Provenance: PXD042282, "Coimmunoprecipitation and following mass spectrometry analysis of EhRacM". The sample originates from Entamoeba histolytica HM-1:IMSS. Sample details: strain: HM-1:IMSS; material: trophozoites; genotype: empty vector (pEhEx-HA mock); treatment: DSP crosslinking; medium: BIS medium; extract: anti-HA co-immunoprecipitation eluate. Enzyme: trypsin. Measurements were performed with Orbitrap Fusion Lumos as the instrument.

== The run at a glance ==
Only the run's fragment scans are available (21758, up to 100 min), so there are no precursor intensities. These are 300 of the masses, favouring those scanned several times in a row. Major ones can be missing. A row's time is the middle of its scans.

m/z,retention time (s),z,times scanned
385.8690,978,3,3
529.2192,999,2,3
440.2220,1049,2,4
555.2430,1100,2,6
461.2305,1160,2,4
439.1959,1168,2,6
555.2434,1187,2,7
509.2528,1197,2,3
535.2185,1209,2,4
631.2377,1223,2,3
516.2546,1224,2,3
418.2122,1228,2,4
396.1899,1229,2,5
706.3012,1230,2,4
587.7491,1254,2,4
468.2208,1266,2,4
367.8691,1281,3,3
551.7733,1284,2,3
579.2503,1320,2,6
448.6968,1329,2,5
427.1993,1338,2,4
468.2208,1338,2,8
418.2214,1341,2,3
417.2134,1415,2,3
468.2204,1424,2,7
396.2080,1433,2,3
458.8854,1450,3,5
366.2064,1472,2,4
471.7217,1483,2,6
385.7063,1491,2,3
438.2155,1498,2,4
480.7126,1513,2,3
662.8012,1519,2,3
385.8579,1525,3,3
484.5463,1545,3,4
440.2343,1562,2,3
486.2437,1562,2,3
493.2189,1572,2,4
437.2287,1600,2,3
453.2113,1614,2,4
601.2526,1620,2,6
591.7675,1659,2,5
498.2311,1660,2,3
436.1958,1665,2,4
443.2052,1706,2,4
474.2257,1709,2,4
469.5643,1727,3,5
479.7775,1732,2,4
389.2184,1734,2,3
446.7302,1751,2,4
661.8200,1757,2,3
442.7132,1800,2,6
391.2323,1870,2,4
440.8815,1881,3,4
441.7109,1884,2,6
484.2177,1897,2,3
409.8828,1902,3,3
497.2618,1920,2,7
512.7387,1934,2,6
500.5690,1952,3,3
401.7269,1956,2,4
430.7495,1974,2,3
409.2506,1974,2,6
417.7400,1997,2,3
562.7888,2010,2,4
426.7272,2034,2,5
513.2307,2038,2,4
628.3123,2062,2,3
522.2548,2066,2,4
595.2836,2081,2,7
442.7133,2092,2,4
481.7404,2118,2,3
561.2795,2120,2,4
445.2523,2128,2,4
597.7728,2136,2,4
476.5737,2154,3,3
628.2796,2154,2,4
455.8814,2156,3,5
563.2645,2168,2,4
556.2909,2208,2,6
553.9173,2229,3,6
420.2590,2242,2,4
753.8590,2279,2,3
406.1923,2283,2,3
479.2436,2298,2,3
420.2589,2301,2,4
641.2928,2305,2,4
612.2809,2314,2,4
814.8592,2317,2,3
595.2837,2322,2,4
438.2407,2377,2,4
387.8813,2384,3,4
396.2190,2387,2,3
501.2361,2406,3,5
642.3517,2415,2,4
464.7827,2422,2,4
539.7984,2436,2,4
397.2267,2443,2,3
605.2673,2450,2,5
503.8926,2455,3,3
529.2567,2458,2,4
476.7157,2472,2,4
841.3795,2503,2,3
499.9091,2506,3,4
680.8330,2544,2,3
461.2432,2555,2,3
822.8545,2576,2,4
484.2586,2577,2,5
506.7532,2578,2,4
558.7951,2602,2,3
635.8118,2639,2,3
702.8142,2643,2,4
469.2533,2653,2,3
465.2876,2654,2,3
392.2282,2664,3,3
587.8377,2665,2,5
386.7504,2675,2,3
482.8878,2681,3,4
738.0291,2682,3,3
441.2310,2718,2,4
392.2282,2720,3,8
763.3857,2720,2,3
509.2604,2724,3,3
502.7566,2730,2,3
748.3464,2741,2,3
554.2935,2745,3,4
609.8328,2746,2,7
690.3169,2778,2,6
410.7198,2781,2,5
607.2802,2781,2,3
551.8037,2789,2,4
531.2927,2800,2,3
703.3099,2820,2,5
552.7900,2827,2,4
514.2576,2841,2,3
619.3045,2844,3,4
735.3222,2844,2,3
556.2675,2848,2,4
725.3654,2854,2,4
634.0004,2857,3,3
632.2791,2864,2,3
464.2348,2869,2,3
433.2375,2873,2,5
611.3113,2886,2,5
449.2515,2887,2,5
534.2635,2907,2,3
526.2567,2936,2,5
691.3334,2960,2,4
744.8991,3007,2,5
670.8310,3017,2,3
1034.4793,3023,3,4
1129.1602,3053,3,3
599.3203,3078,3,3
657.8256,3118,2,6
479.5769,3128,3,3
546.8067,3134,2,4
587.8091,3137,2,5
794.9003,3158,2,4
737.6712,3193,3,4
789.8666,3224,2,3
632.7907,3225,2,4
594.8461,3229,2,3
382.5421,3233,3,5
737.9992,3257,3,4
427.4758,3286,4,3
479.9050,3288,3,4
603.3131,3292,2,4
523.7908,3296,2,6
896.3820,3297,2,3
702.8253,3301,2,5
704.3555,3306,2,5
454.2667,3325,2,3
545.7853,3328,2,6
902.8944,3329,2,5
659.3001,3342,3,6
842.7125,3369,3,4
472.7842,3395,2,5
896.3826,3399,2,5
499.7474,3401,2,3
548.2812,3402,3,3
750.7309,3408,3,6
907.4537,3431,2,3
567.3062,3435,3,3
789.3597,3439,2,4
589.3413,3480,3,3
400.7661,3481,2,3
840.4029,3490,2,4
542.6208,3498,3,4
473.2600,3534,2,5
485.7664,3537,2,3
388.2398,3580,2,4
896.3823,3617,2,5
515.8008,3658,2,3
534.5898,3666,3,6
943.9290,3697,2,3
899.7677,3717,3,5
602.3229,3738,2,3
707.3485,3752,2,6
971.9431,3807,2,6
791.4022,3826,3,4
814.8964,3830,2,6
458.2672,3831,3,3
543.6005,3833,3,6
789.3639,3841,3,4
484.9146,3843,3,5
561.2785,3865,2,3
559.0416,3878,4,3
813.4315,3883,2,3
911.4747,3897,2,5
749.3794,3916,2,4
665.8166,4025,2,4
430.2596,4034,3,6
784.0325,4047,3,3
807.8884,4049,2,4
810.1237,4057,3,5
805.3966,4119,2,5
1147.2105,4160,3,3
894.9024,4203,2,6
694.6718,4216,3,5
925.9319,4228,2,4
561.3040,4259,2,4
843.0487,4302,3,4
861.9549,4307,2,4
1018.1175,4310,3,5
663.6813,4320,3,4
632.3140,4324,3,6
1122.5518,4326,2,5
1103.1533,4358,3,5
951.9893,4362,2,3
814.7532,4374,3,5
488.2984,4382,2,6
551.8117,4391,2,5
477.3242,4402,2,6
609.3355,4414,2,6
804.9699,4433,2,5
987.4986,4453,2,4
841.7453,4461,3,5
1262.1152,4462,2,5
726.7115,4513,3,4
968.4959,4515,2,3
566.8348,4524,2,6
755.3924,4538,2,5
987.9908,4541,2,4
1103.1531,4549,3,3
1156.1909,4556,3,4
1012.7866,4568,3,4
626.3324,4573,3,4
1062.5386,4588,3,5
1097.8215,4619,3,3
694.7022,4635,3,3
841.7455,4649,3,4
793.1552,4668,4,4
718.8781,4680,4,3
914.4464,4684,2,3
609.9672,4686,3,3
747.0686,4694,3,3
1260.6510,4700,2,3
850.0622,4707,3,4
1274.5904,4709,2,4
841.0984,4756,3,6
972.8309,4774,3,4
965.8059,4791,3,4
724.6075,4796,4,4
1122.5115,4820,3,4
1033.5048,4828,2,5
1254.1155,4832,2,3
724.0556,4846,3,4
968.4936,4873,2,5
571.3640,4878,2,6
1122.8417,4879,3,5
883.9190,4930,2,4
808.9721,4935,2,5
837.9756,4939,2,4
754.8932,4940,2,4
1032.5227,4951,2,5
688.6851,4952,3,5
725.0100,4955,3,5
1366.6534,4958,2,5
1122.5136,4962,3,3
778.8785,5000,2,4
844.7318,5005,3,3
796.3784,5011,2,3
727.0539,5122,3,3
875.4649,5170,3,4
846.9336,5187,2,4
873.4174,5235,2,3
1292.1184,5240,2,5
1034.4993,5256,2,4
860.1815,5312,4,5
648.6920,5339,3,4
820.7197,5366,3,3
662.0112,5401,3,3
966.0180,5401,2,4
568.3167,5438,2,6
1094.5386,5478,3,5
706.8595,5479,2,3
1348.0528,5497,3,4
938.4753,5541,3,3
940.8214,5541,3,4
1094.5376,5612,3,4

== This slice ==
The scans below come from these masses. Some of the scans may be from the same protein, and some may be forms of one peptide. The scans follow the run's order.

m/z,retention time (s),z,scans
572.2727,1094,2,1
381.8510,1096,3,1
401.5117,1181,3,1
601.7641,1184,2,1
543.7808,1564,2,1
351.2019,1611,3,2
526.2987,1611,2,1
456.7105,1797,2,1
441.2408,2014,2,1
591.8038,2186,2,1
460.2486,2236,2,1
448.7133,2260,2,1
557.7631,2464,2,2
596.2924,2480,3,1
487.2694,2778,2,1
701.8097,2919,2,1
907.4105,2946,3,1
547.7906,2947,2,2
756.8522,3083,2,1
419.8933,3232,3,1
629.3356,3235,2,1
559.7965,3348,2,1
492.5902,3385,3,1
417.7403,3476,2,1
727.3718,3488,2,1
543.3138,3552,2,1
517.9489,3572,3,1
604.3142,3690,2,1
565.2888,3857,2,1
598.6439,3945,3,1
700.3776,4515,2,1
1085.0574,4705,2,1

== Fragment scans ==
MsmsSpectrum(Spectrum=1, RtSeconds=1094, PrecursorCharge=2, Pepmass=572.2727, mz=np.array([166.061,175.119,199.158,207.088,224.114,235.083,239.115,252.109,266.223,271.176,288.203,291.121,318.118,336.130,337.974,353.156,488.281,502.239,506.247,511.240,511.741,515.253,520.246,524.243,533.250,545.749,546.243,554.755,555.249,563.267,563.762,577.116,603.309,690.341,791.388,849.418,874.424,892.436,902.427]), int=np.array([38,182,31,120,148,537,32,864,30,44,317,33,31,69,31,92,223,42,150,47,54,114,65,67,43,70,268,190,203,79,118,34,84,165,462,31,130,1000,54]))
Candidates, best first: {"NHTTSDAEIR": "99%"}
Ion assignments:
y8 892.436
b2 252.109
b2-NH3 235.083
y7 791.388
y2 288.203
y4 488.281
y1 175.119
y6 690.341
y9-H2O++ 506.247
a2 224.114
y8-H2O 874.424
parent-NH3++ 563.762
y9++ 515.253
b3 353.156
y5 603.309
parent-H2O++ 563.267
b3-NH3 336.130
y2-NH3 271.176
int(HT) 239.115

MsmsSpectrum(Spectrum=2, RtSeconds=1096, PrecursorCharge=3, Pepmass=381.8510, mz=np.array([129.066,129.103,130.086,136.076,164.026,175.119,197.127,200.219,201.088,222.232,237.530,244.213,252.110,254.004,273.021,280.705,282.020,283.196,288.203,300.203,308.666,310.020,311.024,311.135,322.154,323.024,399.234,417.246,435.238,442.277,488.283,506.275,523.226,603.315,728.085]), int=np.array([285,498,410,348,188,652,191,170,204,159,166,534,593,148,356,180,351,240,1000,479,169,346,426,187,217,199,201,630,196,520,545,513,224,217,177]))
Same neutral mass as scan 1, at another charge and at about the same time. Recurring here: that scan's b2, y1, y2, y4 and y5.
Candidates, best first: {"NHTTSDAEIR": "99%"}
Ion assignments:
y2 288.203
y1 175.119
y3 417.246
b2 252.110
y4 488.283
b5-H2O 523.226
y5 603.315
y3-H2O 399.234

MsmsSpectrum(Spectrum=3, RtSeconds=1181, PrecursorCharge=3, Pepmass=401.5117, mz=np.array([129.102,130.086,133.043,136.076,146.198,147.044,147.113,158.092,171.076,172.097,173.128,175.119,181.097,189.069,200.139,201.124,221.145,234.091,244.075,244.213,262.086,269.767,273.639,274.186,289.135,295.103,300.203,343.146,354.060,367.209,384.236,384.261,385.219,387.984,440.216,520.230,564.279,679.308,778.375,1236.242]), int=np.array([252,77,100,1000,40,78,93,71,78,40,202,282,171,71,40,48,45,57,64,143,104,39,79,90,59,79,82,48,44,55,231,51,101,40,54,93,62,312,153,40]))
Candidates, best first: {"YC(cam)TVDEC(cam)KK": "99%"}
Ion assignments:
imm Y 136.076
y5 679.308
y1-H2O 129.102
int(TV-CO) 173.128
y6 778.375
int(C(cam)T) 262.086
imm C(cam) 133.043
y8++ 520.230
y1 147.113
y4-H2O++ 273.639
y1-NH3 130.086
int(C(cam)T-H2O) 244.075
y4 564.279
int(C(cam)K) 289.135
int(C(cam)T-CO) 234.091
y7++ 440.216
int(TV) 201.124

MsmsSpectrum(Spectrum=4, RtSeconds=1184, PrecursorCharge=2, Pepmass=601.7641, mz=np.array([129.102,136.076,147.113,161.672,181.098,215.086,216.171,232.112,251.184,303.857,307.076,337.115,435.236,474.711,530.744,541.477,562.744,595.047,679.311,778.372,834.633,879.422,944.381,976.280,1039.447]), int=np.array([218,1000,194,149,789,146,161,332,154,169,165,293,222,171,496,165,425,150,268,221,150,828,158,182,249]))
Same neutral mass as scan 3, in a different charge state and at about the same time. Recurring here: that scan's y1, y5 and y6.
Candidates, best first: {"YC(cam)TVDEC(cam)KK": "99%"}
Ion assignments:
imm Y 136.076
y7 879.422
y5 679.311
y8 1039.447
y3 435.236
y6 778.372
y1-H2O 129.102
y1 147.113

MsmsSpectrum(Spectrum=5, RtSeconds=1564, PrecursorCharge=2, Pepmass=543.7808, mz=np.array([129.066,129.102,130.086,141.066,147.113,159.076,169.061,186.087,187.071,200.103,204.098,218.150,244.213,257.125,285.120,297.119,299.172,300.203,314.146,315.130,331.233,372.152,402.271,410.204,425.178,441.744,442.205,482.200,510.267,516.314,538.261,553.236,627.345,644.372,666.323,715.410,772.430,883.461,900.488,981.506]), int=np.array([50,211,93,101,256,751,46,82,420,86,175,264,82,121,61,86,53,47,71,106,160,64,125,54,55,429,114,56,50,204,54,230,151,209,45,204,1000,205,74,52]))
Candidates, best first: {"DAQGAQNALAK": "99%"}
Ion assignments:
y8 772.430
a2 159.076
b2 187.071
y2 218.150
y1 147.113
b6-H2O 553.236
y1-H2O 129.102
y6 644.372
y9-NH3 883.461
y5 516.314
y7 715.410
y3 331.233
y6-NH3 627.345
y4 402.271
int(AQG) 257.125
b3 315.130
y1-NH3 130.086
int(AQ) 200.103
b3-H2O 297.119
int(QG) 186.087
y9 900.488
int(AQN) 314.146
b4 372.152
b5-H2O 425.178
int(NAL) 299.172
int(GA) 129.066
b2-H2O 169.061

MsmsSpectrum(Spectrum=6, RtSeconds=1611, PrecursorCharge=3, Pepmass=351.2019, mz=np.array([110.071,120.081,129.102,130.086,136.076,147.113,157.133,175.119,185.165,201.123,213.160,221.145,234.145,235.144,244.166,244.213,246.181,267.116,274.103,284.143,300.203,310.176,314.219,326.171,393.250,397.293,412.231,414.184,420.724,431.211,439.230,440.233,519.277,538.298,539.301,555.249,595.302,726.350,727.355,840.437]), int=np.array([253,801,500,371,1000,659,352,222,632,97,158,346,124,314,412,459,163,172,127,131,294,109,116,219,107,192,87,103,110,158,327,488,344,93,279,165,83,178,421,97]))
Candidates, best first: {"IVLDQAHQK": "99%"}
Ion assignments:
y1 147.113
a2 185.165
y1-H2O 129.102
y1-NH3 130.086
imm H 110.071
y6 726.350
b2 213.160
y3 412.231

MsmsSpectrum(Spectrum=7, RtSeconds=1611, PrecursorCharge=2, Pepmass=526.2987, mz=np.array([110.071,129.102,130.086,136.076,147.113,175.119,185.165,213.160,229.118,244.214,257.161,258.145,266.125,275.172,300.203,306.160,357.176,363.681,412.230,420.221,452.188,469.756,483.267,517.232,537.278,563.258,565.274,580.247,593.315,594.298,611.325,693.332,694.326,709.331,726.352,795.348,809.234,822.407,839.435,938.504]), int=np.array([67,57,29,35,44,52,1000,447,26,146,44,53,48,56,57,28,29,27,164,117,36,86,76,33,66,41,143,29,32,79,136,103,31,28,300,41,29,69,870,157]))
Same neutral mass as scan 6, at another charge and at about the same time. Recurring here: scan 6's b2, y1, y3 and y6.
Candidates, best first: {"IVLDQAHQK": "99%"}
Ion assignments:
a2 185.165
y7 839.435
b2 213.160
y6 726.352
y3 412.230
y8 938.504
y5 611.325
y7++ 420.221
y8++ 469.756
y5-NH3 594.298
y4 483.267
y7-NH3 822.407
imm H 110.071
y1-H2O 129.102
y2 275.172
y2-NH3 258.145
int(HQ) 266.125
y2-H2O 257.161
y1 147.113
int(DQAH) 452.188
y1-NH3 130.086
int(LDQ) 357.176
y6-NH3 709.331
y6++ 363.681
int(LD) 229.118

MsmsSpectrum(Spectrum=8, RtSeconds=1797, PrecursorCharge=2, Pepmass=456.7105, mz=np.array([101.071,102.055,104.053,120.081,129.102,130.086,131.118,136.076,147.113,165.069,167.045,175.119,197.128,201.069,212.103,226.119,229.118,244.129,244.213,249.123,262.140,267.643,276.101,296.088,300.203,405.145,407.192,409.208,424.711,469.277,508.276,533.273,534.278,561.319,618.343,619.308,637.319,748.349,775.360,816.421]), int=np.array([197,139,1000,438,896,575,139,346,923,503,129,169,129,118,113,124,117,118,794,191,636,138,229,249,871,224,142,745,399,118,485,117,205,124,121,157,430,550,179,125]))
Candidates, best first: {"M(ox)QEVFDK": "99%"}
Ion assignments:
imm M 104.053
y1 147.113
y1-H2O 129.102
y3 409.208
y2 262.140
y1-NH3 130.086
y6-NH3 748.349
y4 508.276
imm F 120.081
y5 637.319
parent-CH4SO++ 424.711
b2 276.101
b3 405.145
imm Q 101.071
y5-H2O 619.308
imm E 102.055
y2-H2O 244.129
int(EV) 229.118
b2-CH4SO 212.103

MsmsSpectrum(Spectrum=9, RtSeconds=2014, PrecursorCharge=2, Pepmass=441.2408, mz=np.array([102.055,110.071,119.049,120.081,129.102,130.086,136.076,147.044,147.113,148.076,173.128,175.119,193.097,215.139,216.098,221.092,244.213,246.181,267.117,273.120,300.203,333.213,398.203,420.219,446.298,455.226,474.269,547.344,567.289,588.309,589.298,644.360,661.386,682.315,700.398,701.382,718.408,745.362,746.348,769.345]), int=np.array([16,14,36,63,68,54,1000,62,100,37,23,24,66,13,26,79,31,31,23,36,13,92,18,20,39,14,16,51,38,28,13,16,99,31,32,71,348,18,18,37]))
Candidates, best first: {"YGNTLSVK": "99%"}
Ion assignments:
imm Y 136.076
y7 718.408
y1 147.113
y6 661.386
y3 333.213
b2 221.092
y7-NH3 701.382
y1-H2O 129.102
a2 193.097
y1-NH3 130.086
y5 547.344
y4 446.298
int(GNT) 273.120
y7-H2O 700.398
y2 246.181
int(NT) 216.098
y6-NH3 644.360
y4-NH3++ 215.139

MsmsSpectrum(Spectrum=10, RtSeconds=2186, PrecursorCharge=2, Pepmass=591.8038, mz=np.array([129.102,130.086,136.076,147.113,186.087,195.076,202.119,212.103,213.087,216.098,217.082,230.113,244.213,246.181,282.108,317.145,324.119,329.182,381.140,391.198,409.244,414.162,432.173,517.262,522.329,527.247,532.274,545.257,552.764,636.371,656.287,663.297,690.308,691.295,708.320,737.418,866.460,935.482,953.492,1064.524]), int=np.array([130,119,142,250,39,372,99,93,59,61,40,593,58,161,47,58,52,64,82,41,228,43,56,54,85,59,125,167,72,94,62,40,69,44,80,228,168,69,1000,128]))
Candidates, best first: {"TQSETNLYVK": "99%"}
Ion assignments:
y8 953.492
b2 230.113
y1 147.113
y6 737.418
y3 409.244
y7 866.460
y2 246.181
imm Y 136.076
y1-H2O 129.102
y9-NH3 1064.524
y9-H2O++ 532.274
y1-NH3 130.086
a2 202.119
y5 636.371
b2-H2O 212.103
y4 522.329
y8-H2O 935.482
int(TNL) 329.182
int(QS) 216.098
b2-NH3 213.087
b3 317.145
int(SETN) 432.173
int(NLY) 391.198
int(SE) 217.082

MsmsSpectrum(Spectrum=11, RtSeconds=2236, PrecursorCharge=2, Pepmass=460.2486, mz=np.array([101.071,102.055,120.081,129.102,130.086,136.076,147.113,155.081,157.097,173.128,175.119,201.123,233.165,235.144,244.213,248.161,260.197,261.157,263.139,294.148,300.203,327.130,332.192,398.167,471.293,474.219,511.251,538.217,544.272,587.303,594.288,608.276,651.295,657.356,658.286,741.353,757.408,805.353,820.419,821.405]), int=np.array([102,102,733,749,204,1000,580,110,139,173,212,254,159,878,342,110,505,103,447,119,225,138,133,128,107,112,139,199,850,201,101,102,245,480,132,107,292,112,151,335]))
Candidates, best first: {"VYLPDNAK": "99%"}
Ion assignments:
imm Y 136.076
a2 235.144
y5 544.272
y1-H2O 129.102
y1 147.113
y6 657.356
b2 263.139
y2-NH3 201.123
y1-NH3 130.086
y7 820.419
int(PDN) 327.130
y3 332.192
int(PDNA) 398.167

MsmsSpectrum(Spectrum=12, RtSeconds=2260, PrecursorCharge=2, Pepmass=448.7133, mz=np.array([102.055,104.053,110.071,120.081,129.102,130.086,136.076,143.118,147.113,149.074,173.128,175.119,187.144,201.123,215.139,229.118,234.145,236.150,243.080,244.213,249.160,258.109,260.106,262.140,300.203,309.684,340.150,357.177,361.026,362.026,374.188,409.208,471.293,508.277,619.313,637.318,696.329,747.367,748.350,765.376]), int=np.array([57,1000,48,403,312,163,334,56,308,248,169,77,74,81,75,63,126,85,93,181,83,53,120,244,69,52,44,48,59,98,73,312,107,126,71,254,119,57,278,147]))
Against scan 8, this peptide measures about 15.99 Da lighter. Shared peaks include that scan's y1, y2, y3, y4 and y5. Moved by the same mass: scan 8's b2 to 260.106.
Candidates, best first: {"MQEVFDK": "99%"}
Ion assignments:
imm M 104.053
imm F 120.081
y1-H2O 129.102
y3 409.208
y1 147.113
y6-NH3 748.350
y5 637.318
y2 262.140
y1-NH3 130.086
y6 765.376
y4 508.277
b2 260.106
b2-NH3 243.080
int(EV-CO) 201.123
y6-H2O++ 374.188
y5-H2O 619.313
int(EV) 229.118
y6-H2O 747.367
imm E 102.055
int(QE) 258.109
int(QEV) 357.177

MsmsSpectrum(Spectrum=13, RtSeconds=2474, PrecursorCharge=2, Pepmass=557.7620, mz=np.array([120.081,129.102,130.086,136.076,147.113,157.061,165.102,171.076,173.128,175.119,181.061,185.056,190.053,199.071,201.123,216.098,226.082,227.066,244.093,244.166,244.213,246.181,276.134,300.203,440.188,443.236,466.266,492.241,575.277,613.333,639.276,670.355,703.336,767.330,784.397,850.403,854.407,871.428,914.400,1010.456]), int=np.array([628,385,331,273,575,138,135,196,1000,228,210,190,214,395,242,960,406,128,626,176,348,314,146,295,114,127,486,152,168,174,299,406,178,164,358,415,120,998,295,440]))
Candidates, best first: {"NESNGFGYVK": "99%"}
Ion assignments:
y8 871.428
a2 216.098
imm F 120.081
b2 244.093
y1 147.113
y4 466.266
y6 670.355
b2-H2O 226.082
y1-H2O 129.102
y7 784.397
y1-NH3 130.086
y2 246.181
imm Y 136.076
y5 613.333
b2-NH3 227.066
y8-NH3 854.407
Probably mixed in: SIFQM(ox)TSER, charge 2, m/z 557.76; its peaks: y1 175.119, b2 201.123, y4 492.241, y5 639.276, y6 767.330, y7 914.400

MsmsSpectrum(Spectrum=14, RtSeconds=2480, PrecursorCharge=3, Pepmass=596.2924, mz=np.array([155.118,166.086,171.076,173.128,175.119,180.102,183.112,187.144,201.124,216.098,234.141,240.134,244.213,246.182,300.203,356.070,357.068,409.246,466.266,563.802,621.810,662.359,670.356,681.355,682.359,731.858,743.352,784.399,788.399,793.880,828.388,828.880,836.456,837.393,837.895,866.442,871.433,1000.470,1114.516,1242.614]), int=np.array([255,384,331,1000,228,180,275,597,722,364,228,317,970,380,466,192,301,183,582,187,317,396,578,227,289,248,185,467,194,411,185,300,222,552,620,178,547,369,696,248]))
Compared with scan 13, this peptide measures about 672.35 Da heavier. Shared peaks include scan 13's y2, y4, y6, y7 and y8.
Candidates, best first: {"LSTNEKNESNGFGYVK": "99%"}
Ion assignments:
a2 173.128
b2 201.124
y10 1114.516
y15++ isotope 837.895
y4 466.266
y6 670.356
y15++ 837.393
y8 871.433
y7 784.399
y14++ 793.880
y2 246.182
y9 1000.470
int(TN) 216.098
y11++ 621.810
y15-NH3++ 828.880
b2-H2O 183.112
y11 1242.614
y13++ 743.352
y15-H2O++ 828.388
y3 409.246

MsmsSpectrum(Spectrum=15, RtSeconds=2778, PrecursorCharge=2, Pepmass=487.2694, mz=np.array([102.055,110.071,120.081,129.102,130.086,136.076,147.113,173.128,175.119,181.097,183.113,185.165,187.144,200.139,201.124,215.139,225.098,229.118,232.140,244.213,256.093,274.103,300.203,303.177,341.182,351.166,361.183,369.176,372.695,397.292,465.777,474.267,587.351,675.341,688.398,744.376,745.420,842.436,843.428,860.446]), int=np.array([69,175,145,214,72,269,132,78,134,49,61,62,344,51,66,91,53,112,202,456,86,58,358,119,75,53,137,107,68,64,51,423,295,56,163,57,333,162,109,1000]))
Candidates, best first: {"LN(deam)GTIIEGR": "99%"}
Ion assignments:
y8 860.446
y4 474.267
int(TI-CO) 187.144
y7 745.420
y5 587.351
y2 232.140
y6 688.398
y8-H2O 842.436
y3 361.183
y1 175.119
b2 229.118
y8-NH3 843.428
b4-H2O 369.176
int(TI) 215.139
int(N(deam)GT-H2O) 256.093
imm E 102.055
a2 201.124
int(N(deam)GT) 274.103

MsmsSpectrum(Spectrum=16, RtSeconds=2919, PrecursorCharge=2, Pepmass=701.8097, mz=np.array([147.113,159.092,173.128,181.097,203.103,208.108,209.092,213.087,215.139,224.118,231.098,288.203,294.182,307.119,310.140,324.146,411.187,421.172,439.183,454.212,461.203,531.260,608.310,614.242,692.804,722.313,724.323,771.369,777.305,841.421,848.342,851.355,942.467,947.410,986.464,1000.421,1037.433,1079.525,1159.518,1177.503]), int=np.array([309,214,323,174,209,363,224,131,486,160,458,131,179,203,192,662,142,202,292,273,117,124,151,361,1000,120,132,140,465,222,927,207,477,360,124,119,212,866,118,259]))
Candidates, best first: {"QPTEVAYC(cam)C(cam)FK": "99%"}
Ion assignments:
parent-H2O++ 692.804
y6 848.342
y5 777.305
int(TE) 231.098
b2-H2O 208.108
y4 614.242
y7 947.410
y1 147.113
b4-NH3 439.183
y3 454.212
y9 1177.503
b2-NH3 209.092
int(TE-CO) 203.103
b3-NH3 310.140
y2 294.182
b7-H2O 771.369
int(TE-H2O) 213.087

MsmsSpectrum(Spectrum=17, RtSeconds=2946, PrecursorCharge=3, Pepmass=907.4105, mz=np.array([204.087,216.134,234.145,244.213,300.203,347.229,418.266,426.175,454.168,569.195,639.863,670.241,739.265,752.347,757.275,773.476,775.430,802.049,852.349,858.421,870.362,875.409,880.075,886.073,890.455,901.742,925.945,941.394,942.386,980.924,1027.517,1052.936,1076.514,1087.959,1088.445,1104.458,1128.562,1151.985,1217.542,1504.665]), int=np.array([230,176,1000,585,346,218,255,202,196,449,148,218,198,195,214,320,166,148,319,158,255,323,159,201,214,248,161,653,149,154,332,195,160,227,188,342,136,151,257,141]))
Candidates, best first: {"DNSHDTSIAYINM(ox)NTHDSAAQAISK": "99%"}
Ion assignments:
y2 234.145
b9 941.394
b5 569.195
b10 1104.458
y10 1027.517
b8-H2O 852.349
b11 1217.542
y4 418.266
b8 870.362
parent-NH3+++ 901.742
b20++ 1087.959
y3 347.229
b6 670.241
b7 757.275
y9 890.455
a4 426.175
parent-CH4SO+++ 886.073
b7-H2O 739.265
b4 454.168
y14++ 752.347
y2-H2O 216.134
y8 775.430
y17++ 925.945
y20++ 1076.514
b21++ 1151.985
y22+++ 802.049
y11 1128.562

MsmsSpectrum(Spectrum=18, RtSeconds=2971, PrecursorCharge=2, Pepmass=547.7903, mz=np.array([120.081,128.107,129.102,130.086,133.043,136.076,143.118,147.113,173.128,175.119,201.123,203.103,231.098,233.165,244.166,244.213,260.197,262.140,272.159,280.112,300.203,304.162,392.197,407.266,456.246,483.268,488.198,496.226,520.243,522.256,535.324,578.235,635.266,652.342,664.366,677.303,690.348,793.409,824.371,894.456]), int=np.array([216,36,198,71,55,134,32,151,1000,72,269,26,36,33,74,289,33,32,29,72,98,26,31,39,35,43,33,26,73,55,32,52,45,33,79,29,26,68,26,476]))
Candidates, best first: {"TVTEEQFLK": "99%"}
Ion assignments:
a2 173.128
y7 894.456
b2 201.123
imm F 120.081
y1-H2O 129.102
y1 147.113
y5 664.366
y1-NH3 130.086
y6 793.409
y3 407.266
int(TE) 231.098
y2 260.197
int(TEEQ) 488.198
y4 535.324
int(TE-CO) 203.103

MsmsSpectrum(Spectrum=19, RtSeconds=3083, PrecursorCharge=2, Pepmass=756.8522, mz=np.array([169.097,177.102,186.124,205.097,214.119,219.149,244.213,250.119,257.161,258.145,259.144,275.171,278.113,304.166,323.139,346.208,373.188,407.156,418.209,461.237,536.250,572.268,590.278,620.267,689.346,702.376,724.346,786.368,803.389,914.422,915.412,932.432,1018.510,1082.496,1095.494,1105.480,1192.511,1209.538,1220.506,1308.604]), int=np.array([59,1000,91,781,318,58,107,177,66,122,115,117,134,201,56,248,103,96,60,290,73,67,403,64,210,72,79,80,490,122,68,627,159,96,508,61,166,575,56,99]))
Candidates, best first: {"GFVNYENVEDAQK": "99%"}
Ion assignments:
a2 177.102
b2 205.097
y8 932.432
y10 1209.538
y9 1095.494
y7 803.389
y5 590.278
int(VN) 214.119
y4 461.237
y3 346.208
y6 689.346
b3 304.166
int(NY-CO) 250.119
y10-NH3 1192.511
int(NY) 278.113
y2-NH3 258.145
y8-H2O 914.422
y2 275.171
y11 1308.604
int(NYE) 407.156
int(VN-CO) 186.124
y7-NH3 786.368
y8-NH3 915.412
y5-H2O 572.268
y2-H2O 257.161
b4 418.209

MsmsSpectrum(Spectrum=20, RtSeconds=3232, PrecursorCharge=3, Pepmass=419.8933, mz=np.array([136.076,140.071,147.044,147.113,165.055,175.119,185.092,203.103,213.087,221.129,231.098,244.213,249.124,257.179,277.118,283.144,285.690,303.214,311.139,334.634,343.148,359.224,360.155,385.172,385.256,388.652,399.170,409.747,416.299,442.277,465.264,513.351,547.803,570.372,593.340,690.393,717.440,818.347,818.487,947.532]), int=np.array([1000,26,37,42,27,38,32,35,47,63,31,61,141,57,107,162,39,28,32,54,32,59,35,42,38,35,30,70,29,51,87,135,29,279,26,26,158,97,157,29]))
Candidates, best first: {"YFETFGPIRK": "99%"}
Ion assignments:
imm Y 136.076
y5 570.372
a2 283.144
y6 717.440
y7 818.487
int(TF) 249.124
y4 513.351
int(FE) 277.118
y8-H2O++ 465.264
y7++ 409.747
int(TF-CO) 221.129
y6++ 359.224
y4++ 257.179
int(ET-H2O) 213.087
y1 147.113
y5++ 285.690
int(ET-CO) 203.103
b2 311.139
int(ET) 231.098
y9++ 547.803
y8 947.532
y3 416.299
y2 303.214

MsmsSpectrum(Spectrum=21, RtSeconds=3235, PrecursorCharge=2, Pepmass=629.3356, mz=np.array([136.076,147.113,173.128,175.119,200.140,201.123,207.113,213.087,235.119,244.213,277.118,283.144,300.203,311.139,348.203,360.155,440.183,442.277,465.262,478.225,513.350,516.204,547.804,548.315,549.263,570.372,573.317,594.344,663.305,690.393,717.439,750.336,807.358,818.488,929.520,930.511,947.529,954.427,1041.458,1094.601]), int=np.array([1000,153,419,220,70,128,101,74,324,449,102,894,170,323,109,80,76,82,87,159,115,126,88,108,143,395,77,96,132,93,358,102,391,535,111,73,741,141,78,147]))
The same neutral mass as scan 20, in a different charge state and at about the same time. The peaks in common include that scan's b2, y1, y4, y5, y6, y7, y8 and y9++.
Candidates, best first: {"YFETFGPIRK": "99%"}
Ion assignments:
imm Y 136.076
a2 283.144
y8 947.529
y7 818.488
y5 570.372
y6 717.439
b2 311.139
y1 147.113
y9 1094.601
y4 513.350
y8-H2O 929.520
int(FE) 277.118
y9++ 547.804
y8-H2O++ 465.262
b3 440.183
y8-NH3 930.511
Probably mixed in: SIPHLPQASFGSNASSER, charge 3, m/z 628.98; its peaks: y1 175.119, b2 201.123, y4 478.225, b5 548.315, y5 549.263, y6 663.305, y7 750.336, y8 807.358, y9 954.427, y10 1041.458

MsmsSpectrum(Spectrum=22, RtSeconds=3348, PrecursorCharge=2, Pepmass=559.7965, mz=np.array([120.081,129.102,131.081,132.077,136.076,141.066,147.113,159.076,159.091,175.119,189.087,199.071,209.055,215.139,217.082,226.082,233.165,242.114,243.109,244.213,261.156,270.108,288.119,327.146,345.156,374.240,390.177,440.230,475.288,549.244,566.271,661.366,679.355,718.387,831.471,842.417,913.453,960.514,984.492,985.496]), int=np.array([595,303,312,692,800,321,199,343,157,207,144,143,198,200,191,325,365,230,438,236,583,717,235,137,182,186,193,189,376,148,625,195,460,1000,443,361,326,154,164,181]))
Candidates, best first: {"ASELGWTINK": "99%"}
Ion assignments:
y6 718.387
b3-H2O 270.108
y2 261.156
y7 831.471
y4 475.288
b2 159.076
b2-H2O 141.066
a2 131.081
y1-H2O 129.102
b3 288.119
y1 147.113
y5 661.366
y3 374.240
int(GWT) 345.156
imm W 159.091
y8 960.514
int(GWT-H2O) 327.146

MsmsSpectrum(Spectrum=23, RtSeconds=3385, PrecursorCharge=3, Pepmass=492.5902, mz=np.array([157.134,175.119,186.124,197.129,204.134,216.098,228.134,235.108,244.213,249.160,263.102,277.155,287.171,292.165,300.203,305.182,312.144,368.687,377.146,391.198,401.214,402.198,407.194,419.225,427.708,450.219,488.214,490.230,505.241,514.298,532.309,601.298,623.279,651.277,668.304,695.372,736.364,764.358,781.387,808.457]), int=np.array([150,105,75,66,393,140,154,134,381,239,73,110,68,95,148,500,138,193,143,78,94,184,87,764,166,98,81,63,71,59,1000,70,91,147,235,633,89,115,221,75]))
Candidates, best first: {"YKDFNLYINTGK": "99%"}
Ion assignments:
y5 532.309
y4 419.225
y6 695.372
y3 305.182
y2 204.134
int(LY-CO) 249.160
b5 668.304
b6 781.387
y4-NH3 402.198
int(NL) 228.134
b5-NH3 651.277
int(DFN) 377.146
int(NT) 216.098
int(DF-CO) 235.108
b6-NH3 764.358
int(LY) 277.155
b2 292.165
y4-H2O 401.214
b3 407.194
b6++ 391.198
y7 808.457
y2-H2O 186.124
int(DF) 263.102
int(KDFN) 505.241
y3-H2O 287.171
int(DFNL) 490.230
y5-H2O 514.298

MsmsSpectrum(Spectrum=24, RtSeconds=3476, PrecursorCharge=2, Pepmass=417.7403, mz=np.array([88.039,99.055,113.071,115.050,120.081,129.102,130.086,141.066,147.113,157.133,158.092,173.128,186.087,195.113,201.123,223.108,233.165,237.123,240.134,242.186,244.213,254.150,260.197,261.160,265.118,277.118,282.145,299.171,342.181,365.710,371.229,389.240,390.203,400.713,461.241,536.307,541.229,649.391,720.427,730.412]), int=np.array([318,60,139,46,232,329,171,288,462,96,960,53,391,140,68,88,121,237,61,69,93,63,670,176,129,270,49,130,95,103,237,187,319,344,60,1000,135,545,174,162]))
Candidates, best first: {"NALFEIK": "70%", "NALFELK": "30%"}
The I/L forms fit the peaks equally well.
Ion assignments (top candidate):
y4 536.307
a2 158.092
y2 260.197
y5 649.391
y1 147.113
b2 186.087
y1-H2O 129.102
int(LFE) 390.203
int(FE) 277.118
y3-H2O 371.229
imm F 120.081
y3 389.240
int(LF) 261.160
y6 720.427
y1-NH3 130.086
b3 299.171
int(LF-CO) 233.165
y2-H2O 242.186
int(ALFE) 461.241
b3-NH3 282.145

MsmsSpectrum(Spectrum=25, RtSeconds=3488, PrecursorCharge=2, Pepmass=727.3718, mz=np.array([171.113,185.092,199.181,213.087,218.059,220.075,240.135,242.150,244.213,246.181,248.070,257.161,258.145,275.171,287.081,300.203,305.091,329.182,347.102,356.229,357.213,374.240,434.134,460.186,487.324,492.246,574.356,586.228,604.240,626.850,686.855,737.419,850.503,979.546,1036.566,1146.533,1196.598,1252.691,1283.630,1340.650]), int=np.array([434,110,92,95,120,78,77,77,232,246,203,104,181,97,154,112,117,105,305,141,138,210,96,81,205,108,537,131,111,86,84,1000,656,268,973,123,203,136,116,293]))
Candidates, best first: {"LGSC(cam)GEIYSLQVK": "99%"}
Ion assignments:
y6 737.419
y9 1036.566
y7 850.503
y5 574.356
b2 171.113
int(C(cam)GE) 347.102
y12 1340.650
y8 979.546
y2 246.181
y3 374.240
y4 487.324
y10 1196.598
int(SC(cam)) 248.070
b3 258.145
int(GSC(cam)-H2O) 287.081
y3-H2O 356.229
y3-NH3 357.213
b6-H2O 586.228
int(C(cam)G) 218.059
int(GSC(cam)) 305.091
y11 1283.630
b6 604.240
int(YSLQ) 492.246
int(SLQ) 329.182
int(SC(cam)GE) 434.134
int(C(cam)GEI) 460.186
int(SC(cam)-CO) 220.075
b3-H2O 240.135
int(LQ) 242.150

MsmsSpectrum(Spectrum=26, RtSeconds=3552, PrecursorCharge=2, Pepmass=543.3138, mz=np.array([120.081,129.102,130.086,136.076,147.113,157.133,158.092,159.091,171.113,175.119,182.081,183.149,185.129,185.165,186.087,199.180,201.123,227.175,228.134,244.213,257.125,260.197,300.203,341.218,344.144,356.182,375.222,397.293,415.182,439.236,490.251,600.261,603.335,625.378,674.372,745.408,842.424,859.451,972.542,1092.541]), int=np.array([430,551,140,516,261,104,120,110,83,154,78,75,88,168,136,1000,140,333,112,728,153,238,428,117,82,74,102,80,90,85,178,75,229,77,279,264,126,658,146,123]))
Candidates, best first: {"LLNAAIDDLK": "99%"}
Ion assignments:
a2 199.180
y8 859.451
y1-H2O 129.102
b2 227.175
y6 674.372
y7 745.408
y1 147.113
y2 260.197
y5 603.335
y4 490.251
int(NAA) 257.125
y9 972.542
y1-NH3 130.086
int(NA) 186.087
y8-NH3 842.424
int(NA-CO) 158.092
b3 341.218
int(LN) 228.134
int(AI-CO) 157.133
y3 375.222
int(AIDD) 415.182
int(AI) 185.129
int(IDD) 344.144

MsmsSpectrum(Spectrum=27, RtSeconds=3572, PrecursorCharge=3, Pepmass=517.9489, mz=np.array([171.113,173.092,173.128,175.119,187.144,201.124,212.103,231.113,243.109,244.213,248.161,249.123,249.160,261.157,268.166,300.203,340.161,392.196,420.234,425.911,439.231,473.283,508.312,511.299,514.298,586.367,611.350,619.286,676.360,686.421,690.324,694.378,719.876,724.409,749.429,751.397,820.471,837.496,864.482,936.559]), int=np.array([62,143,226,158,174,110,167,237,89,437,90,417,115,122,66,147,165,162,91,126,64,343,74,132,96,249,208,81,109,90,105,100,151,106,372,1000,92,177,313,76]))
Candidates, best first: {"EFPNQVLNVHINK": "90%"}
Ion assignments:
a2 249.123
y7 837.496
y4 511.299
y11+++ 425.911
y2 261.157
y6 724.409
y7-NH3 820.471
y8 936.559

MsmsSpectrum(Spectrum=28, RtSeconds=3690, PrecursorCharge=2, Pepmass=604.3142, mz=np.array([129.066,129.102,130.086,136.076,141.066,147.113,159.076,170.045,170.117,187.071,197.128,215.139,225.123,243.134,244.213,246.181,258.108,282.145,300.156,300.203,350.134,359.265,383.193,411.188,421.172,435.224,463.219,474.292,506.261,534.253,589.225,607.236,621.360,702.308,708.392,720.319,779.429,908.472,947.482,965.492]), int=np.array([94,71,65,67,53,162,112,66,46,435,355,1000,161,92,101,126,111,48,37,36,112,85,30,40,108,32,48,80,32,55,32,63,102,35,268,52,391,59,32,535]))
Candidates, best first: {"EIGEASFDIVK": "99%"}
Ion assignments:
a2 215.139
y9 965.492
int(GE) 187.071
y7 779.429
y6 708.392
y1 147.113
b2-H2O 225.123
y2 246.181
int(AS) 159.076
int(SFD) 350.134
int(GEA) 258.108
int(ASFD) 421.172
y5 621.360
b2 243.134
y3 359.265
y4 474.292
y1-H2O 129.102
y1-NH3 130.086
y8 908.472
int(AS-H2O) 141.066
b3-H2O 282.145
int(SFDI) 463.219
b4-H2O 411.188
b3 300.156
y9-H2O 947.482

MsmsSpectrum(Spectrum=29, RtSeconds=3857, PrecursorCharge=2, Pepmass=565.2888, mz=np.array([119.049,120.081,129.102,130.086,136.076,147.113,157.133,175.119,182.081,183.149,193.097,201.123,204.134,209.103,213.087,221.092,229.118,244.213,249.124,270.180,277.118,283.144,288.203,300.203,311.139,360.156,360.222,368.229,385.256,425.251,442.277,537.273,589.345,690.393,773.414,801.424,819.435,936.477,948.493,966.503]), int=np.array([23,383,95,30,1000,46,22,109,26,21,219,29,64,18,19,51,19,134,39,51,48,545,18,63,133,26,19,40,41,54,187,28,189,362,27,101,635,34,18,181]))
Relative to scan 21, this peptide measures about 128.09 Da lighter. Shared peaks include that scan's b2. Moved by the same mass: that scan's y4 to 385.256 (y3 here), y5 to 442.277 (y4 here), y6 to 589.345 (y5 here), y7 to 690.393 (y6 here), y8 to 819.435 (y7 here).
Candidates, best first: {"YFETFGPIR": "99%"}
Ion assignments:
imm Y 136.076
y7 819.435
a2 283.144
imm F 120.081
y6 690.393
y5 589.345
y4 442.277
y8 966.503
b2 311.139
y1 175.119
y7-H2O 801.424
y4-NH3 425.251
int(FE) 277.118
y3 385.256
y3-NH3 368.229
int(TF) 249.124
y8-H2O 948.493
y2 288.203

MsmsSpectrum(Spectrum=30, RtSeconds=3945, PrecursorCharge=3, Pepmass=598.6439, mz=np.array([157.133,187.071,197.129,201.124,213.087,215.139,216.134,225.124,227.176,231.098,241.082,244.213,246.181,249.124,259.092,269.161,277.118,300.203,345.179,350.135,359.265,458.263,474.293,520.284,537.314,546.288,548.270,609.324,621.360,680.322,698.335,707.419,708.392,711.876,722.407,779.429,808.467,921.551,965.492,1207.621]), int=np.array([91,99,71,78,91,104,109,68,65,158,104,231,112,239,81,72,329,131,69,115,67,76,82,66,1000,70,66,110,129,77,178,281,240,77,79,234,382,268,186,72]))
Relative to scan 28, this peptide measures about 586.30 Da heavier. Shared peaks include scan 28's y2, y3, y4, y5, y6, y7 and y9.
Candidates, best first: {"EEISKEIGEASFDIVK": "99%"}
Ion assignments:
y6 708.392
y7 779.429
y9 965.492
b6-H2O 698.335
a2 231.098
y5 621.360
int(SFD) 350.135
y2 246.181
b2-H2O 241.082
y4 474.293
b2 259.092
y13++ 711.876
int(EISK) 458.263
y11 1207.621
int(SKE) 345.179
y3 359.265

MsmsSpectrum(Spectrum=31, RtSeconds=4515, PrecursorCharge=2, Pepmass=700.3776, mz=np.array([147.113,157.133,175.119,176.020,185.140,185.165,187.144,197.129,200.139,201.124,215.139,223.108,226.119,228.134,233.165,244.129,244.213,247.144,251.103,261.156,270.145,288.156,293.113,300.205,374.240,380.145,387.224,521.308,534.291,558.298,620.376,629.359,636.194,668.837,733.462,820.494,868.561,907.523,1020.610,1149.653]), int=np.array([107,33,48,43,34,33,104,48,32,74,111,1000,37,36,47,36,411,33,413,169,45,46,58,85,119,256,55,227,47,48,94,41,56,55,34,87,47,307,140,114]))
Candidates, best first: {"SYEISSLVFLNK": "99%"}
Ion assignments:
a2 223.108
b2 251.103
y8 907.523
b3 380.145
y4 521.308
y2 261.156
y9 1020.610
y3 374.240
y10 1149.653
y1 147.113
y5 620.376
y7 820.494
int(IS) 201.124
int(YE) 293.113
int(SSLV) 387.224
int(ISS) 288.156
int(ISS-H2O) 270.145
y2-NH3 244.129
int(LN) 228.134
y6 733.462
int(VF) 247.144
int(LN-CO) 200.139

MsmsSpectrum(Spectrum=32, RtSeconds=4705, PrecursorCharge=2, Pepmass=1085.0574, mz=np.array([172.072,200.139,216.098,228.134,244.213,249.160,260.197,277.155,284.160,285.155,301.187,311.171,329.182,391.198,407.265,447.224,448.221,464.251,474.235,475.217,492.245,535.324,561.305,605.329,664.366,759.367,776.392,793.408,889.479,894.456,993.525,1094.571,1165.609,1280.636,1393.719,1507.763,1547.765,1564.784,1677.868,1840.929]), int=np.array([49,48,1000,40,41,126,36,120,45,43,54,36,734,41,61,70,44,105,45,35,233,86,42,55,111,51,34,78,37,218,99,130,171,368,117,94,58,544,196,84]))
Compared with scan 18, the neutral mass is about 1074.53 Da heavier. The peaks in common include scan 18's y2, y3, y4, y5, y6 and y7.
Candidates, best first: {"TNIYIGNIDATVTEEQFLK": "99%"}
Ion assignments:
b2 216.098
b3 329.182
y14 1564.784
y11 1280.636
b4 492.245
y7 894.456
y15 1677.868
y10 1165.609
y9 1094.571
int(IY-CO) 249.160
int(IY) 277.155
y12 1393.719
y5 664.366
a4 464.251
y8 993.525
y13 1507.763
y4 535.324
y16 1840.929
y6 793.408
y3 407.265
y14-NH3 1547.765
b5 605.329
a3 301.187
b7-NH3 759.367
int(GN) 172.072
int(NI-CO) 200.139
b4-H2O 474.235
int(YIGN) 448.221
int(IGN) 285.155
int(NIY) 391.198
int(NI) 228.134
b8 889.479
y2 260.197
b3-H2O 311.171
b4-NH3 475.217
b7 776.392

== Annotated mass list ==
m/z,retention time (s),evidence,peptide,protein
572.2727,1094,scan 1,NHTTSDAEIR,"Polyadenylate-binding protein, putative (C4M6Y2)"
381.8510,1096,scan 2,NHTTSDAEIR,"Polyadenylate-binding protein, putative (C4M6Y2)"
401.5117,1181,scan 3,YC(cam)TVDEC(cam)KK,"Polyadenylate-binding protein, putative (C4M6Y2)"
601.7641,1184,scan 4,YC(cam)TVDEC(cam)KK,"Polyadenylate-binding protein, putative (C4M6Y2)"
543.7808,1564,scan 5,DAQGAQNALAK,"Polyadenylate-binding protein, putative (C4M6Y2)"
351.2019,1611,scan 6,IVLDQAHQK,"Polyadenylate-binding protein, putative (C4M6Y2)"
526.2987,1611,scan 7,IVLDQAHQK,"Polyadenylate-binding protein, putative (C4M6Y2)"
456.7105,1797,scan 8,M(ox)QEVFDK,"Polyadenylate-binding protein, putative (C4M6Y2)"
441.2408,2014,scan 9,YGNTLSVK,"Polyadenylate-binding protein, putative (C4M6Y2)"
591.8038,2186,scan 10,TQSETNLYVK,"Polyadenylate-binding protein, putative (C4M6Y2)"
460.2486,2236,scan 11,VYLPDNAK,Dolichyl-diphosphooligosaccharide--protein glycosyltransferase subunit 1 (C4M7V5)
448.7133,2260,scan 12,MQEVFDK,"Polyadenylate-binding protein, putative (C4M6Y2)"
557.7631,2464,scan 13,NESNGFGYVK,"Polyadenylate-binding protein, putative (C4M6Y2)"
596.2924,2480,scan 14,LSTNEKNESNGFGYVK,"Polyadenylate-binding protein, putative (C4M6Y2)"
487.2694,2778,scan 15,LN(deam)GTIIEGR,"Polyadenylate-binding protein, putative (C4M6Y2)"
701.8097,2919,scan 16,QPTEVAYC(cam)C(cam)FK,"Polyadenylate-binding protein, putative (C4M6Y2)"
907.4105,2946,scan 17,DNSHDTSIAYINM(ox)NTHDSAAQAISK,"Polyadenylate-binding protein, putative (C4M6Y2)"
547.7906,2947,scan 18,TVTEEQFLK,"Polyadenylate-binding protein, putative (C4M6Y2)"
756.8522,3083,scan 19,GFVNYENVEDAQK,"Polyadenylate-binding protein, putative (C4M6Y2)"
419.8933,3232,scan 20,YFETFGPIRK,"Polyadenylate-binding protein, putative (C4M6Y2)"
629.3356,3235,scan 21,YFETFGPIRK,"Polyadenylate-binding protein, putative (C4M6Y2)"
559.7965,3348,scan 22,ASELGWTINK,"Polyadenylate-binding protein, putative (C4M6Y2)"
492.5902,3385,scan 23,YKDFNLYINTGK,"Polyadenylate-binding protein, putative (C4M6Y2)"
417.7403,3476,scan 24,NALFEIK (I or L uncertain),"Polyadenylate-binding protein, putative (C4M6Y2)"
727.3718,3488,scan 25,LGSC(cam)GEIYSLQVK,"Polyadenylate-binding protein, putative (C4M6Y2)"
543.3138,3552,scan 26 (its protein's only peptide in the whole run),LLNAAIDDLK,"Heat shock protein 70, putative (C4M0B6) (rests on one peptide)"
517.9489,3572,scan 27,EFPNQVLNVHINK,"Polyadenylate-binding protein, putative (C4M6Y2)"
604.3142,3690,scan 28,EIGEASFDIVK,"Polyadenylate-binding protein, putative (C4M6Y2)"
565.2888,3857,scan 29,YFETFGPIR,"Polyadenylate-binding protein, putative (C4M6Y2)"
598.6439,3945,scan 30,EEISKEIGEASFDIVK,"Polyadenylate-binding protein, putative (C4M6Y2)"
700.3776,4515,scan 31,SYEISSLVFLNK,Dolichyl-diphosphooligosaccharide--protein glycosyltransferase subunit 1 (C4M7V5)
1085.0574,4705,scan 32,TNIYIGNIDATVTEEQFLK,"Polyadenylate-binding protein, putative (C4M6Y2)"

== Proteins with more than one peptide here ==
- Scans 1, 2, 3, 4, 5, 6, 7, 8, 9, 10, 12, 13, 14, 15, 16, 17, 18, 19, 20, 21, 22, 23, 24, 25, 27, 28, 29, 30 and 32: 24 peptides of Polyadenylate-binding protein, putative (EHI_033250, C4M6Y2). These scans cover residues 38-84, 99-108, 119-158, 164-179, 189-217, 227-235, 238-250, 282-288, 295-316, 319-331 and 336-367 of its 514 residues.
- Scans 11 and 31: 2 peptides of Dolichyl-diphosphooligosaccharide--protein glycosyltransferase subunit 1 (EHI_029540, C4M7V5). These scans cover residues 57-68 and 335-342 of its 423 residues.